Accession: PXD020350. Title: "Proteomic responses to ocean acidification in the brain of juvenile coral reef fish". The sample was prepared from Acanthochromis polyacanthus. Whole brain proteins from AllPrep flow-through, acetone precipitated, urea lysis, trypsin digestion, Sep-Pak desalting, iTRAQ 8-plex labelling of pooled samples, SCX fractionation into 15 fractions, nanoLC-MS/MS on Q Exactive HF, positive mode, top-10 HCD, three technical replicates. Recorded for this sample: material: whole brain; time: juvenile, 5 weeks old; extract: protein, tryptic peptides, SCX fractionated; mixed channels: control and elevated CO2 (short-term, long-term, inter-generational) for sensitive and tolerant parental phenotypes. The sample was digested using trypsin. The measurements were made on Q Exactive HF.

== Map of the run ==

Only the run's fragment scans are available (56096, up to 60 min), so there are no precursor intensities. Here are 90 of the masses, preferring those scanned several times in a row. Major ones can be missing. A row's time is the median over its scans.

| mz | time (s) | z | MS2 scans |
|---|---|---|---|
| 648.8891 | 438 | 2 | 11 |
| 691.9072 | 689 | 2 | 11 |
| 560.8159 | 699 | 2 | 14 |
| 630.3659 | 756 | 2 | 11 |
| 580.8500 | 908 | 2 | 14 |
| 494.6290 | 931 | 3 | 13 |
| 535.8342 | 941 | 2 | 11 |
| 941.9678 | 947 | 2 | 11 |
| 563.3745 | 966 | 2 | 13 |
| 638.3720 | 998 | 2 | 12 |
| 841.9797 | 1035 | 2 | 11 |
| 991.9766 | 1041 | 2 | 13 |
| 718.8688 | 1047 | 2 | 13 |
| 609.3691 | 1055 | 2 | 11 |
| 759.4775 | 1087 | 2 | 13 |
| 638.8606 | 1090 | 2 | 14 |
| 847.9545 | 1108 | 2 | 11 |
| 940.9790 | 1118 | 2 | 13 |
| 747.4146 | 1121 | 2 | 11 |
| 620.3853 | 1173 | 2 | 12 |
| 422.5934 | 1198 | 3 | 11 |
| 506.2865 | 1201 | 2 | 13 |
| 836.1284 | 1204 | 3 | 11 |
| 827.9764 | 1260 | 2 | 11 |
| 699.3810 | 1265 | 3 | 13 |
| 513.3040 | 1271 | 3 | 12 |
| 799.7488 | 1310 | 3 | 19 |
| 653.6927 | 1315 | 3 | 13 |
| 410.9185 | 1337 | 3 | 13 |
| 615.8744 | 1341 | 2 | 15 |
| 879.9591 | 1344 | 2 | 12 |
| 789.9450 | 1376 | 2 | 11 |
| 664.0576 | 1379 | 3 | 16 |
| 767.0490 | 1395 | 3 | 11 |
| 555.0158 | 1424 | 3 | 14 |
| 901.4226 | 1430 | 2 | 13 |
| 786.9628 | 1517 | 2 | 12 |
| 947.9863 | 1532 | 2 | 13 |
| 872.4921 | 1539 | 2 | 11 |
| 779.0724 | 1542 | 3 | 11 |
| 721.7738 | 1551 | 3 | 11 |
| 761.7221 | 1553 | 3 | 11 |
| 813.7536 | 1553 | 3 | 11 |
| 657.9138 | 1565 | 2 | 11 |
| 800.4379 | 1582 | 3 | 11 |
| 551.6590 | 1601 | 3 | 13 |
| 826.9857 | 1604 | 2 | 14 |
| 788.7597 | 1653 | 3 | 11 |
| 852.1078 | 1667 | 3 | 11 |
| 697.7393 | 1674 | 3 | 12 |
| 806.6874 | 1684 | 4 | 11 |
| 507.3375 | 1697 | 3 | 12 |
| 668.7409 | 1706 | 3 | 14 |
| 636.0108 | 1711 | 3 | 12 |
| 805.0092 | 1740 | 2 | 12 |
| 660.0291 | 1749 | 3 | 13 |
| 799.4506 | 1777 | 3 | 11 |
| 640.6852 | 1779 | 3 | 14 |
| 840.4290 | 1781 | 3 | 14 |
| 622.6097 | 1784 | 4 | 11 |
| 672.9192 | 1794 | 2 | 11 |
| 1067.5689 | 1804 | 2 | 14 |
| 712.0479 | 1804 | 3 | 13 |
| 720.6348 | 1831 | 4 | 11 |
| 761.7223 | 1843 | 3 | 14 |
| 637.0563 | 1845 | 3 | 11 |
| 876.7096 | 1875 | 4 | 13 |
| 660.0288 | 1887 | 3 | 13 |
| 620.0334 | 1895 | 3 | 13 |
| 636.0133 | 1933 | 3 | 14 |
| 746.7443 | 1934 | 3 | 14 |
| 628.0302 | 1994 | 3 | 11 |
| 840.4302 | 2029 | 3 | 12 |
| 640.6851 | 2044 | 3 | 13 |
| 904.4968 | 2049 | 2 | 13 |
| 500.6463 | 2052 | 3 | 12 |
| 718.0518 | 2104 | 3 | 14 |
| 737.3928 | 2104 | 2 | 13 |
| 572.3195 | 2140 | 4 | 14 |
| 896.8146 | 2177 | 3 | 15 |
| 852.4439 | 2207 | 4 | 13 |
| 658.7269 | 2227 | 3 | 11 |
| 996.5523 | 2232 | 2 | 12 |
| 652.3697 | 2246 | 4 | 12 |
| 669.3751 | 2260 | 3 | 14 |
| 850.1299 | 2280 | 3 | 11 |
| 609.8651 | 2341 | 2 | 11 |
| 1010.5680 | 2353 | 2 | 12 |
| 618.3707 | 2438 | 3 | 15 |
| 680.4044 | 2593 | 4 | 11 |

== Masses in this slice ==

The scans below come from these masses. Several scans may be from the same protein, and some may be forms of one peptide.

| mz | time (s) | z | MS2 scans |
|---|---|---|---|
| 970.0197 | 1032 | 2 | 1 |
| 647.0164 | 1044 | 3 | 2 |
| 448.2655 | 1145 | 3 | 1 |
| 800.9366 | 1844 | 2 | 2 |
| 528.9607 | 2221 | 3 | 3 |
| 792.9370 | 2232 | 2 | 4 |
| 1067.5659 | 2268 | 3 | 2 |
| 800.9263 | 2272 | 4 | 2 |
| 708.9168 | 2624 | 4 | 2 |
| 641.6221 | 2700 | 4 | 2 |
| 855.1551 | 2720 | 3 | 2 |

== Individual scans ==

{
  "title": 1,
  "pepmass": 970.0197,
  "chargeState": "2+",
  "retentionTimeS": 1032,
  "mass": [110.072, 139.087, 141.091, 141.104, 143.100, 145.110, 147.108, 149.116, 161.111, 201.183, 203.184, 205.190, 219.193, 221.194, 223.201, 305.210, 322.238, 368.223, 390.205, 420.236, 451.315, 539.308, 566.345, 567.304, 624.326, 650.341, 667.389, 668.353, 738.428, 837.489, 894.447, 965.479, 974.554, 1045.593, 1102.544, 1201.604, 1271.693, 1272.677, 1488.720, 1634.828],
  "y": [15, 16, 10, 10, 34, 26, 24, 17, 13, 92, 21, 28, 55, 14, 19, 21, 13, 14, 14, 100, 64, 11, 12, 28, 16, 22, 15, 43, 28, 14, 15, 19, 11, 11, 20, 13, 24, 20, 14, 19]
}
Candidate sequences: {"(+304.21)-DFTPEAHVATDK(+304.21)": "99%"}
Identified fragments: {"b1": 420.236, "y1": 451.315, "b3": 668.353, "y4": 738.428, "b2": 567.304, "y9": 1271.693, "b3-H2O": 650.341, "intact tag": 305.210, "b7": 1102.544, "b6": 965.479, "y3": 667.389, "H immonium": 110.072, "b5": 894.447, "y5": 837.489, "b11": 1488.720, "b8": 1201.604, "y2": 566.345, "y6": 974.554, "y7": 1045.593, "a2": 539.308}

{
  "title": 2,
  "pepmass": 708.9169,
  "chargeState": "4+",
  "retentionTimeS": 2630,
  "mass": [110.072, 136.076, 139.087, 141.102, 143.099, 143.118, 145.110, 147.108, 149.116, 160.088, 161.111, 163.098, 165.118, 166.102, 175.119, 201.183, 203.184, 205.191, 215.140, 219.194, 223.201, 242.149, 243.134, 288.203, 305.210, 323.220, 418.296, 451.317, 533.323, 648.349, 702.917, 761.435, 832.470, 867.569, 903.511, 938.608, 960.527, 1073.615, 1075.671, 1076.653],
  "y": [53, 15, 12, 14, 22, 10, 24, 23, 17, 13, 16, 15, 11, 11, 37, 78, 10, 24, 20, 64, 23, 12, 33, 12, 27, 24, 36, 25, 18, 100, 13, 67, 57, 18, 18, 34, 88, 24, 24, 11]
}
Candidate sequences: {"(+304.21)-IDDLAAGLLELSELHAFK(+304.21)LR": "99%"}
Identified fragments: {"b3": 648.349, "b7": 960.527, "b4": 761.435, "b5": 832.470, "H immonium": 110.072, "y1": 175.119, "b1": 418.296, "y5": 938.608, "internal LE": 243.134, "intact tag": 305.210, "b8": 1073.615, "y6": 1075.671, "internal LE-CO": 215.140, "b6": 903.511, "y4": 867.569, "b2": 533.323, "y9^2": 702.917, "y2": 288.203, "internal AGL": 242.149}

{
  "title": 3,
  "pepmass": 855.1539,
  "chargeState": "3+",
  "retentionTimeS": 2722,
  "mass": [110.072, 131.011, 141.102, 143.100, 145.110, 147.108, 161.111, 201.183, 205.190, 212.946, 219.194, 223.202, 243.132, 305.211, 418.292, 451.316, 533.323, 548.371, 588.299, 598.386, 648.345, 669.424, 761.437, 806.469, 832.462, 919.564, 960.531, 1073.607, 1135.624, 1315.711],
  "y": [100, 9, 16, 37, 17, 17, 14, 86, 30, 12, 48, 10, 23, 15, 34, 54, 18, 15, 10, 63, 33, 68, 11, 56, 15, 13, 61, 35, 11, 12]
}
Compared with scan 2, this peptide measures about 269.20 Da lighter. Shared peaks include that scan's b1, b2, b3, b4, b5, b7 and b8. Shifted by that mass: scan 2's y5 to 669.424 (y3 here), y6 to 806.469 (y4 here).
Candidate sequences: {"(+304.21)-IDDLAAGLLELSELHAFK(+304.21)": "99%"}
Identified fragments: {"H immonium": 110.072, "y3": 669.424, "y2": 598.386, "b7": 960.531, "y4": 806.469, "y1": 451.316, "b8": 1073.607, "b1": 418.292, "b3": 648.345, "internal LE": 243.132, "b2": 533.323, "intact tag": 305.211, "b5": 832.462, "y5": 919.564, "b10": 1315.711, "b4": 761.437, "y7": 1135.624}

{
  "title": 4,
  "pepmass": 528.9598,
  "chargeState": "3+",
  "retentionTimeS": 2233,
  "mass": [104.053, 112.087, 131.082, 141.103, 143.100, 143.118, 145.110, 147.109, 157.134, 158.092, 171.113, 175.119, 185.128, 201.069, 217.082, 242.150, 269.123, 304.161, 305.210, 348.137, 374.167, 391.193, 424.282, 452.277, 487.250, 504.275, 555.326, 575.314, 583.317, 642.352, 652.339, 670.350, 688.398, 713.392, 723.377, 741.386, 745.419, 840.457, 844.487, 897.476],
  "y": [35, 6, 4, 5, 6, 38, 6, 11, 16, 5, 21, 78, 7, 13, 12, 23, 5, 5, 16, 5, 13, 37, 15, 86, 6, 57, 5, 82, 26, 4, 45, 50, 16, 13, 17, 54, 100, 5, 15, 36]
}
Candidate sequences: {"(+304.21)-FMSAVGLALSER": "99%"}
Identified fragments: {"y7": 745.419, "b1": 452.277, "y5": 575.314, "y1": 175.119, "y4": 504.275, "b4": 741.386, "b3": 670.350, "b3-H2O": 652.339, "internal AV-CO": 143.118, "y3": 391.193, "b6": 897.476, "M immonium": 104.053, "b2": 583.317, "internal GLA": 242.150, "internal AV": 171.113, "b4-H2O": 723.377, "y6": 688.398, "internal LA-CO": 157.134, "intact tag": 305.210, "a1": 424.282, "y8": 844.487, "a4": 713.392, "y3-NH3": 374.167, "internal SE": 217.082, "internal LA": 185.128, "R-NH3 immonium": 112.087, "y4-NH3": 487.250, "y1-NH3": 158.092, "y2": 304.161, "b5": 840.457, "a2": 555.326, "a3": 642.352}

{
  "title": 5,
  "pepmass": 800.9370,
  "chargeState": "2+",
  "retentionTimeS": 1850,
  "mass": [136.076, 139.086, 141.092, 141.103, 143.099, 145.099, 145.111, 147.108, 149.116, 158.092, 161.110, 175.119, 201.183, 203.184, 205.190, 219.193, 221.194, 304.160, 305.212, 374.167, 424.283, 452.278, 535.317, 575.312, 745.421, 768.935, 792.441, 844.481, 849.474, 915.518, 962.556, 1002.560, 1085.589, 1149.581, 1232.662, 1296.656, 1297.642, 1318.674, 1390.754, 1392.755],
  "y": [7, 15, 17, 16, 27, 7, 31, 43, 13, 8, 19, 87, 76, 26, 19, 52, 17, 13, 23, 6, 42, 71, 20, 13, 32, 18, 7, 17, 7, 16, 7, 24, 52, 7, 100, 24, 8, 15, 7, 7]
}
Against scan 4, this peptide measures about 16.00 Da heavier. Shared peaks include scan 4's b1, y1, y2, y5, y7 and y8.
Candidate sequences: {"(+304.21)-FM(+15.99)SAVGLALSER": "99%"}
Identified fragments: {"y1": 175.119, "b1": 452.278, "y11-CH4SO": 1085.589, "a1": 424.283, "y7": 745.421, "y10": 1002.560, "intact tag": 305.212, "b2-CH4SO": 535.317, "precursor-CH4SO^2": 768.935, "y8": 844.481, "y9": 915.518, "y2": 304.160, "y5": 575.312, "y1-NH3": 158.092, "b7-CH4SO": 962.556, "y11": 1149.581, "b6-CH4SO": 849.474, "y3-NH3": 374.167}

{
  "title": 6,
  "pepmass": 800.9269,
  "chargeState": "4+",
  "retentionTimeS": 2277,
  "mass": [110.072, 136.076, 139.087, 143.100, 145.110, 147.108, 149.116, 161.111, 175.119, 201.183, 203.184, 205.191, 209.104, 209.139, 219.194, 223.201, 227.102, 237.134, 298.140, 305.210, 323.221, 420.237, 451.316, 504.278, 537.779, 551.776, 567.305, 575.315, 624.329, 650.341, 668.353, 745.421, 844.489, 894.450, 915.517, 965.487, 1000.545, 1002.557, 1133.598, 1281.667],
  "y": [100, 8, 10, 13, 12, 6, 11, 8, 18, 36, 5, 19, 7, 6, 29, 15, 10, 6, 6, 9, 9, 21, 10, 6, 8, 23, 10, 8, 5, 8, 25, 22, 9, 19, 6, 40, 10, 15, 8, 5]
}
Against scan 1, this peptide measures about 1261.65 Da heavier. The peaks in common include scan 1's b1, b2, b3, b5 and b6.
Candidate sequences: {"(+304.21)-DFTPEAHVATDK(+304.21)FMSAVGLALSER": "99%"}
Identified fragments: {"H immonium": 110.072, "b6": 965.487, "b3": 668.353, "b7^2": 551.776, "y7": 745.421, "b1": 420.237, "b5": 894.450, "y1": 175.119, "y10": 1002.557, "y16^2": 1000.545, "internal PE": 227.102, "b2": 567.305, "intact tag": 305.210, "y8": 844.489, "b3-H2O": 650.341, "y5": 575.315, "y11": 1133.598, "internal AH": 209.104, "internal PEA": 298.140, "y9": 915.517, "internal HV": 237.134, "internal HV-CO": 209.139, "y4": 504.278}

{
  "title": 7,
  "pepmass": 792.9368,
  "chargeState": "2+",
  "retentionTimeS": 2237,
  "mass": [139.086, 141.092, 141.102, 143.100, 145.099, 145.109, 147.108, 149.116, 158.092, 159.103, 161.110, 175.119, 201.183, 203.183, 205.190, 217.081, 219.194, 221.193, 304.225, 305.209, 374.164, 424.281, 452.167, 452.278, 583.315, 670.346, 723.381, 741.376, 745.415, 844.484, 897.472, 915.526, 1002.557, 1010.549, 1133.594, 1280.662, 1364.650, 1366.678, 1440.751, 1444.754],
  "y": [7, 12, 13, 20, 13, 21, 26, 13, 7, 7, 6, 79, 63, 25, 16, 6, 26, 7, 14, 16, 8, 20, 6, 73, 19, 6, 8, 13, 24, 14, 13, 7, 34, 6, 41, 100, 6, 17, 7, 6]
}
Same neutral mass as scan 4, at another charge and at about the same time. The peaks in common include scan 4's b1, b2, b3, b4, b6, y1, y7 and y8.
Candidate sequences: {"(+304.21)-FMSAVGLALSER": "99%"}
Identified fragments: {"y1": 175.119, "b1": 452.278, "y11": 1133.594, "y10": 1002.557, "y7": 745.415, "a1": 424.281, "b2": 583.315, "intact tag": 305.209, "y8": 844.484, "b4": 741.376, "b6": 897.472, "b4-H2O": 723.381, "y3-NH3": 374.164, "y1-NH3": 158.092, "y9": 915.526, "b7": 1010.549, "b3": 670.346, "internal SE": 217.081}

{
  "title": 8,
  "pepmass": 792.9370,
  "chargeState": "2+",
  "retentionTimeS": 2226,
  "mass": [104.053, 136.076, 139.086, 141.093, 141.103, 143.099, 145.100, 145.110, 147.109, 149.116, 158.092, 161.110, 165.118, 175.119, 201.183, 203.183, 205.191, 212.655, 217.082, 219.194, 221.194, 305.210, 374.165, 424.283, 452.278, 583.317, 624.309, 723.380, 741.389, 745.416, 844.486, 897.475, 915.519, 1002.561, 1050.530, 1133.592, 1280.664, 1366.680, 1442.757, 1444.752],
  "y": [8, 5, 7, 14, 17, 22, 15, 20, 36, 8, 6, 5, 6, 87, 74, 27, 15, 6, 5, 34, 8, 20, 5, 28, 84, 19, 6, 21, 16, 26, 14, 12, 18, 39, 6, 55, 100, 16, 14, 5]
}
The same precursor as scan 7 and at about the same time. Shared peaks include that scan's b4, b6, y1, y7, y8, y9, y10 and y11.
Candidate sequences: {"(+304.21)-FMSAVGLALSER": "99%"}
Identified fragments: {"y1": 175.119, "b1": 452.278, "y11": 1133.592, "y10": 1002.561, "a1": 424.283, "y7": 745.416, "b4-H2O": 723.380, "intact tag": 305.210, "b2": 583.317, "y9": 915.519, "b4": 741.389, "y8": 844.486, "b6": 897.475, "M immonium": 104.053, "y1-NH3": 158.092, "internal SE": 217.082, "y3-NH3": 374.165}

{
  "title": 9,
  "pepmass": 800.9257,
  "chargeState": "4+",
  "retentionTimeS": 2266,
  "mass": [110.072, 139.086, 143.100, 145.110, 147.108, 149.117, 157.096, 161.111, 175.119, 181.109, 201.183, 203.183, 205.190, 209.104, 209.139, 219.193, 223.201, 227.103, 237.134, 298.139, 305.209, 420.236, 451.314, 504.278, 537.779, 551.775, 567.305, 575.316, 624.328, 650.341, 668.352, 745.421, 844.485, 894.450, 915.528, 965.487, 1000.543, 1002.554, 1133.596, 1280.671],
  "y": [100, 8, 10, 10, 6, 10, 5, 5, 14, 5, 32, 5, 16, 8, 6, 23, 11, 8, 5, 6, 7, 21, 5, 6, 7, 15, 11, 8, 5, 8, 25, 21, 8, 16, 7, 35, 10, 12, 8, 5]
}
Same precursor as scan 6 and at about the same time. The peaks in common include scan 6's y4, y5, y7, y8, y9, y10, y11 and y16^2.
Candidate sequences: {"(+304.21)-DFTPEAHVATDK(+304.21)FMSAVGLALSER": "99%"}
Identified fragments: {"H immonium": 110.072, "b6": 965.487, "b3": 668.352, "b1": 420.236, "y7": 745.421, "b5": 894.450, "b7^2": 551.775, "y1": 175.119, "y10": 1002.554, "b2": 567.305, "y16^2": 1000.543, "internal AH": 209.104, "internal PE": 227.103, "y8": 844.485, "y11": 1133.596, "y5": 575.316, "b3-H2O": 650.341, "y9": 915.528, "internal HV-CO": 209.139, "internal PEA": 298.139, "y4": 504.278, "y12": 1280.671, "internal HV": 237.134, "internal AH-CO": 181.109, "internal VG": 157.096}

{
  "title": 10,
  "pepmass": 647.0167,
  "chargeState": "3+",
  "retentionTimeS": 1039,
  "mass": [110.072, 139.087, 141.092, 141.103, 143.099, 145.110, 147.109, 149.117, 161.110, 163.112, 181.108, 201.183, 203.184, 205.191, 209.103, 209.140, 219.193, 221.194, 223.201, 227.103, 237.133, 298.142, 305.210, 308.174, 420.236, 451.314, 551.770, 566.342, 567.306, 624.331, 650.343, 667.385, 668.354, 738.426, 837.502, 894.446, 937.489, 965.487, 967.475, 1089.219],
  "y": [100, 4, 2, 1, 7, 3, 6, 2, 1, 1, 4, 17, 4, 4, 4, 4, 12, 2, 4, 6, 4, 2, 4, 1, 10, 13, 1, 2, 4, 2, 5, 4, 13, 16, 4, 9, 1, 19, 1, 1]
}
The same neutral mass as scan 1, at another charge and at about the same time. Recurring here: that scan's b3, b5, b6, y1, y2, y3, y4 and y5.
Candidate sequences: {"(+304.21)-DFTPEAHVATDK(+304.21)": "99%"}
Identified fragments: {"H immonium": 110.072, "b6": 965.487, "y4": 738.426, "b3": 668.354, "y1": 451.314, "b1": 420.236, "b5": 894.446, "internal PE": 227.103, "b3-H2O": 650.343, "internal AH-CO": 181.108, "y5": 837.502, "y3": 667.385, "internal AH": 209.103, "internal HV-CO": 209.140, "b2": 567.306, "internal HV": 237.133, "intact tag": 305.210, "y2": 566.342, "a6": 937.489, "b7^2": 551.770}

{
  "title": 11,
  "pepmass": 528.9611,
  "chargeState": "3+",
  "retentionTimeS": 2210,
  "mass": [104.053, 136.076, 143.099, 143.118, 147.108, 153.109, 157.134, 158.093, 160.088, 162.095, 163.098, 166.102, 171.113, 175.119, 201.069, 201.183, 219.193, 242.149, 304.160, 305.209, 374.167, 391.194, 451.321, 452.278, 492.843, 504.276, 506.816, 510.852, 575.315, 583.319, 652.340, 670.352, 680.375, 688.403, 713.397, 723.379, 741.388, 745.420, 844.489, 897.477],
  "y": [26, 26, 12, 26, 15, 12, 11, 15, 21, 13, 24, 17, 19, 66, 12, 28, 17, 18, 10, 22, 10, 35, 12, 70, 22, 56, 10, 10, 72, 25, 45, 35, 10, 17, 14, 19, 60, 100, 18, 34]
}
Same neutral mass as scan 8, in a different charge state and at about the same time. Recurring here: that scan's b1, b2, b4, b6, y1, y7 and y8.
Candidate sequences: {"(+304.21)-FMSAVGLALSER": "99%"}
Identified fragments: {"y7": 745.420, "y5": 575.315, "b1": 452.278, "y1": 175.119, "b4": 741.388, "y4": 504.276, "b3-H2O": 652.340, "y3": 391.194, "b3": 670.352, "b6": 897.477, "internal AV-CO": 143.118, "M immonium": 104.053, "b2": 583.319, "b4-H2O": 723.379, "internal AV": 171.113, "internal GLA": 242.149, "y8": 844.489, "y6": 688.403, "y1-NH3": 158.093, "a4": 713.397, "y3-NH3": 374.167, "y2": 304.160}

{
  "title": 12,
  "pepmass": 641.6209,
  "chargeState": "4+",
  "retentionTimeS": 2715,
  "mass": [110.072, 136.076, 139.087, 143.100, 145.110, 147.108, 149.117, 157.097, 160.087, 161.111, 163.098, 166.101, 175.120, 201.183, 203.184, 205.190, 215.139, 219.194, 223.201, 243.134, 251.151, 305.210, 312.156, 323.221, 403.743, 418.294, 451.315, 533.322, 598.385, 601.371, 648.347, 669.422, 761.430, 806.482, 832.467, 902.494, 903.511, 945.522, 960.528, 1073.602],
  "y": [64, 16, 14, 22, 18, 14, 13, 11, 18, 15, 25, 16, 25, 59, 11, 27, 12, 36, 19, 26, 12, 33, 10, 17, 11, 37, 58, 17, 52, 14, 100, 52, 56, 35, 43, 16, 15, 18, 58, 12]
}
Same neutral mass as scan 3, at another charge and at about the same time. Recurring here: that scan's b4, b5, b7, b8, y1, y2, y3 and y4.
Candidate sequences: {"(+304.21)-IDDLAAGLLELSELHAFK(+304.21)": "99%"}
Identified fragments: {"b3": 648.347, "H immonium": 110.072, "b7": 960.528, "y1": 451.315, "b4": 761.430, "y2": 598.385, "y3": 669.422, "b5": 832.467, "b1": 418.294, "y4": 806.482, "intact tag": 305.210, "internal LE": 243.134, "b2": 533.322, "b6": 903.511, "b8": 1073.602, "internal LH": 251.151, "internal LE-CO": 215.139, "y4^2": 403.743}

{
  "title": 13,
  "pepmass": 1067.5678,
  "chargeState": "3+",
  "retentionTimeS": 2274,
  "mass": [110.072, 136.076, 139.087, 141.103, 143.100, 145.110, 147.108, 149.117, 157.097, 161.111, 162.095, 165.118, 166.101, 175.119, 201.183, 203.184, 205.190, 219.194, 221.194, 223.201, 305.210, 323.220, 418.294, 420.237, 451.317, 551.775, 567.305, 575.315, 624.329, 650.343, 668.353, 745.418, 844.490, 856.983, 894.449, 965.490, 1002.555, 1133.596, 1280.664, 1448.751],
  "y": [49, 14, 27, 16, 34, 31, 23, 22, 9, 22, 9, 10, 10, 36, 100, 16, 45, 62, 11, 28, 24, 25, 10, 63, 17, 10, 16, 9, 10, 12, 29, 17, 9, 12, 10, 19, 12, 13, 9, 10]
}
The same neutral mass as scan 6, in a different charge state and at about the same time. The peaks in common include that scan's b6, b7^2, y1, y5, y7, y8, y10 and y11.
Candidate sequences: {"(+304.21)-DFTPEAHVATDK(+304.21)FMSAVGLALSER": "99%"}
Identified fragments: {"b1": 420.237, "H immonium": 110.072, "y1": 175.119, "b3": 668.353, "intact tag": 305.210, "b6": 965.490, "y7": 745.418, "b2": 567.305, "y11": 1133.596, "y10": 1002.555, "y13^2": 856.983, "b3-H2O": 650.343, "b7^2": 551.775, "b5": 894.449, "y12": 1280.664, "y8": 844.490, "y5": 575.315}

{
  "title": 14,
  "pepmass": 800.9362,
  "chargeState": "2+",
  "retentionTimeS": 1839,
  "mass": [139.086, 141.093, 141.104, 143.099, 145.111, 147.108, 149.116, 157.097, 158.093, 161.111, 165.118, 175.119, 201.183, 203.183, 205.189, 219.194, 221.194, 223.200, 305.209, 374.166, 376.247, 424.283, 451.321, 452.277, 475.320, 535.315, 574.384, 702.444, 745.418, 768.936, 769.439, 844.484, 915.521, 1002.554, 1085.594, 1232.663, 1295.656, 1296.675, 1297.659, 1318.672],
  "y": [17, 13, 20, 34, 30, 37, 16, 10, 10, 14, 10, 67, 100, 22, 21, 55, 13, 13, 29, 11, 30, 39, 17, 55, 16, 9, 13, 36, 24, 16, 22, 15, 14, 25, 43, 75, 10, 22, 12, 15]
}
The same precursor as scan 5 and at about the same time. The peaks in common include that scan's b1, y1, y7, y8, y9 and y10.
Candidate sequences: {"(+304.21)-FM(+15.99)SAVGLALSER": "99%"}
Identified fragments: {"y1": 175.119, "b1": 452.277, "y11-CH4SO": 1085.594, "a1": 424.283, "intact tag": 305.209, "y10": 1002.554, "y7": 745.418, "precursor-CH4SO^2 M+1": 769.439, "precursor-CH4SO^2": 768.936, "y8": 844.484, "y9": 915.521, "y3-NH3": 374.166, "y1-NH3": 158.093, "b2-CH4SO": 535.315}

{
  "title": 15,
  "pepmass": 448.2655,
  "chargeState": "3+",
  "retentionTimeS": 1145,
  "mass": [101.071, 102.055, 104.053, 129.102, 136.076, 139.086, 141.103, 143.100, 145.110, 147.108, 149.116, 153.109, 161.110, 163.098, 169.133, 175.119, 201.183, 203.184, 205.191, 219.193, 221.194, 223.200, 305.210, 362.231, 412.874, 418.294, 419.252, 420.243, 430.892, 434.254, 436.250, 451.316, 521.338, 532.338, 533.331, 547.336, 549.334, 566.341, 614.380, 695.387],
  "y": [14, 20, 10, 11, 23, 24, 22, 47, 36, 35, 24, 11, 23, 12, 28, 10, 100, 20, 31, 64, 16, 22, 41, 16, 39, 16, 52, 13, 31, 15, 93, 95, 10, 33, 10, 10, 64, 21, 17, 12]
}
Candidate sequences: not identified

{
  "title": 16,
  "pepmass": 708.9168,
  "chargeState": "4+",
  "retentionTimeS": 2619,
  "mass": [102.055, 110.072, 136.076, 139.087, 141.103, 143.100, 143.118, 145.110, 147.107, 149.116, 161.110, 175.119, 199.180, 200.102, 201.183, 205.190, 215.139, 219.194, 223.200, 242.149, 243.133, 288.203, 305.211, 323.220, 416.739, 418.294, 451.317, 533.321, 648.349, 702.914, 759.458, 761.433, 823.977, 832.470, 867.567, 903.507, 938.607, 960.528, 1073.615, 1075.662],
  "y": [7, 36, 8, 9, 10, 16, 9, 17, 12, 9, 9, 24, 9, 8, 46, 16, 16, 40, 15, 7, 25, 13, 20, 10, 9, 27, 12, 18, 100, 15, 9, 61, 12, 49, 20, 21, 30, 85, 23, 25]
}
Same precursor as scan 2 and at about the same time. Shared peaks include scan 2's b7, b8, y1, y2, y4, y5, y6 and y9^2.
Candidate sequences: {"(+304.21)-IDDLAAGLLELSELHAFK(+304.21)LR": "99%"}
Identified fragments: {"b3": 648.349, "b7": 960.528, "b4": 761.433, "b5": 832.470, "H immonium": 110.072, "y5": 938.607, "b1": 418.294, "y6": 1075.662, "internal LE": 243.133, "y1": 175.119, "b8": 1073.615, "b6": 903.507, "intact tag": 305.211, "y4": 867.567, "b2": 533.321, "internal LE-CO": 215.139, "y9^2": 702.914, "y2": 288.203, "y11^2": 823.977, "y10^2": 759.458, "internal AAG": 200.102, "E immonium": 102.055, "internal AGL": 242.149}

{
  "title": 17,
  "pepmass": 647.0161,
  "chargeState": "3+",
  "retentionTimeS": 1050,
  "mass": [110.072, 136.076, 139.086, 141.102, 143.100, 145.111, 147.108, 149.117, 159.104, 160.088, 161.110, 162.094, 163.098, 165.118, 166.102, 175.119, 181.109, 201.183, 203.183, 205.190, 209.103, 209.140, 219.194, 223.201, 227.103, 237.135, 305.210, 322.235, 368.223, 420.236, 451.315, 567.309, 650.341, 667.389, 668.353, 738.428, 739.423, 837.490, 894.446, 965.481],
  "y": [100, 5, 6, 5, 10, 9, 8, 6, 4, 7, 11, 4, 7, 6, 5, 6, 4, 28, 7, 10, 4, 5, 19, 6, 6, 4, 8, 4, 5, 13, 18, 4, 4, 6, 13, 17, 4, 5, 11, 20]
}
Same neutral mass as scan 1, at another charge and at about the same time. The peaks in common include that scan's b2, b3, b5, b6, y1, y3, y4 and y5.
Candidate sequences: {"(+304.21)-DFTPEAHVATDK(+304.21)": "99%"}
Identified fragments: {"H immonium": 110.072, "b6": 965.481, "y1": 451.315, "y4": 738.428, "b3": 668.353, "b1": 420.236, "b5": 894.446, "intact tag": 305.210, "internal PE": 227.103, "y3": 667.389, "y5": 837.490, "internal HV-CO": 209.140, "internal AH-CO": 181.109, "internal AH": 209.103, "b2": 567.309, "b3-H2O": 650.341, "internal HV": 237.135}

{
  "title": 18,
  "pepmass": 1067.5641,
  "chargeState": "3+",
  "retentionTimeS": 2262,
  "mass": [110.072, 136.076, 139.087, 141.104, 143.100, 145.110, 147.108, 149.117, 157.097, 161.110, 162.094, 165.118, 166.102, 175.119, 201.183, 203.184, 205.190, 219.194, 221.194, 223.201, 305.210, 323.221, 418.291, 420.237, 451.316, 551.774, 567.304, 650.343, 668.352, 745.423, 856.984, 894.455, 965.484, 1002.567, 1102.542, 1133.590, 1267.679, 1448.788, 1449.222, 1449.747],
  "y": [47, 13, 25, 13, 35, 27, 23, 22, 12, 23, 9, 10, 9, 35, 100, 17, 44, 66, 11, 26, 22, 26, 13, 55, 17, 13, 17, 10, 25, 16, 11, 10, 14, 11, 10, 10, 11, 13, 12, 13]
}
The same neutral mass as scan 9, in a different charge state and at about the same time. Recurring here: that scan's b3, b5, b6, b7^2, y1, y7, y10 and y11.
Candidate sequences: {"(+304.21)-DFTPEAHVATDK(+304.21)FMSAVGLALSER": "90%"}
Identified fragments: {"b1": 420.237, "H immonium": 110.072, "y1": 175.119, "b3": 668.352, "intact tag": 305.210, "b2": 567.304, "y7": 745.423, "b6": 965.484, "b7^2": 551.774, "y10": 1002.567, "y13^2": 856.984, "b3-H2O": 650.343, "b5": 894.455, "y11": 1133.590, "b7": 1102.542}

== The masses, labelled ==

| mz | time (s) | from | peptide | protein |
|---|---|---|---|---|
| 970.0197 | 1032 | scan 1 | (+304.21)-DFTPEAHVATDK(+304.21) | Hemoglobin, alpha embryonic 5 (A0A3Q1EWQ7) (or a close relative) |
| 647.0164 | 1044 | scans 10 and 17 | (+304.21)-DFTPEAHVATDK(+304.21) | Hemoglobin, alpha embryonic 5 (A0A3Q1EWQ7) (or a close relative) |
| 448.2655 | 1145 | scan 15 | unknown | - |
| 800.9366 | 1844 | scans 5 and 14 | (+304.21)-FM(+15.99)SAVGLALSER | Hemoglobin, alpha embryonic 5 (A0A3Q1EWQ7) (or a close relative) |
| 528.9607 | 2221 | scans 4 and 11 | (+304.21)-FMSAVGLALSER | Hemoglobin, alpha embryonic 5 (A0A3Q1EWQ7) (or a close relative) |
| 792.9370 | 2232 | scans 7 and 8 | (+304.21)-FMSAVGLALSER | Hemoglobin, alpha embryonic 5 (A0A3Q1EWQ7) (or a close relative) |
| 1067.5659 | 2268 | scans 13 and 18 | (+304.21)-DFTPEAHVATDK(+304.21)FMSAVGLALSER | Hemoglobin, alpha embryonic 5 (A0A3Q1EWQ7) (or a close relative) |
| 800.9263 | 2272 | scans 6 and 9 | (+304.21)-DFTPEAHVATDK(+304.21)FMSAVGLALSER | Hemoglobin, alpha embryonic 5 (A0A3Q1EWQ7) (or a close relative) |
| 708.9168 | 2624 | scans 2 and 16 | (+304.21)-IDDLAAGLLELSELHAFK(+304.21)LR | Hemoglobin, alpha embryonic 5 (A0A3Q1EWQ7) (or a close relative) |
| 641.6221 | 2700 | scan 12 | (+304.21)-IDDLAAGLLELSELHAFK(+304.21) | Hemoglobin, alpha embryonic 5 (A0A3Q1EWQ7) (or a close relative) |
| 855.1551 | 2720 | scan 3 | (+304.21)-IDDLAAGLLELSELHAFK(+304.21) | Hemoglobin, alpha embryonic 5 (A0A3Q1EWQ7) (or a close relative) |

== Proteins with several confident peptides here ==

- Scans 1, 2, 3, 4, 5, 6, 7, 8, 9, 10, 11, 12, 13, 14, 16, 17 and 18: 5 peptides of Hemoglobin, alpha embryonic 5 (A0A3Q1EWQ7). These scans cover residues 75-94 and 118-141 of its 202 residues.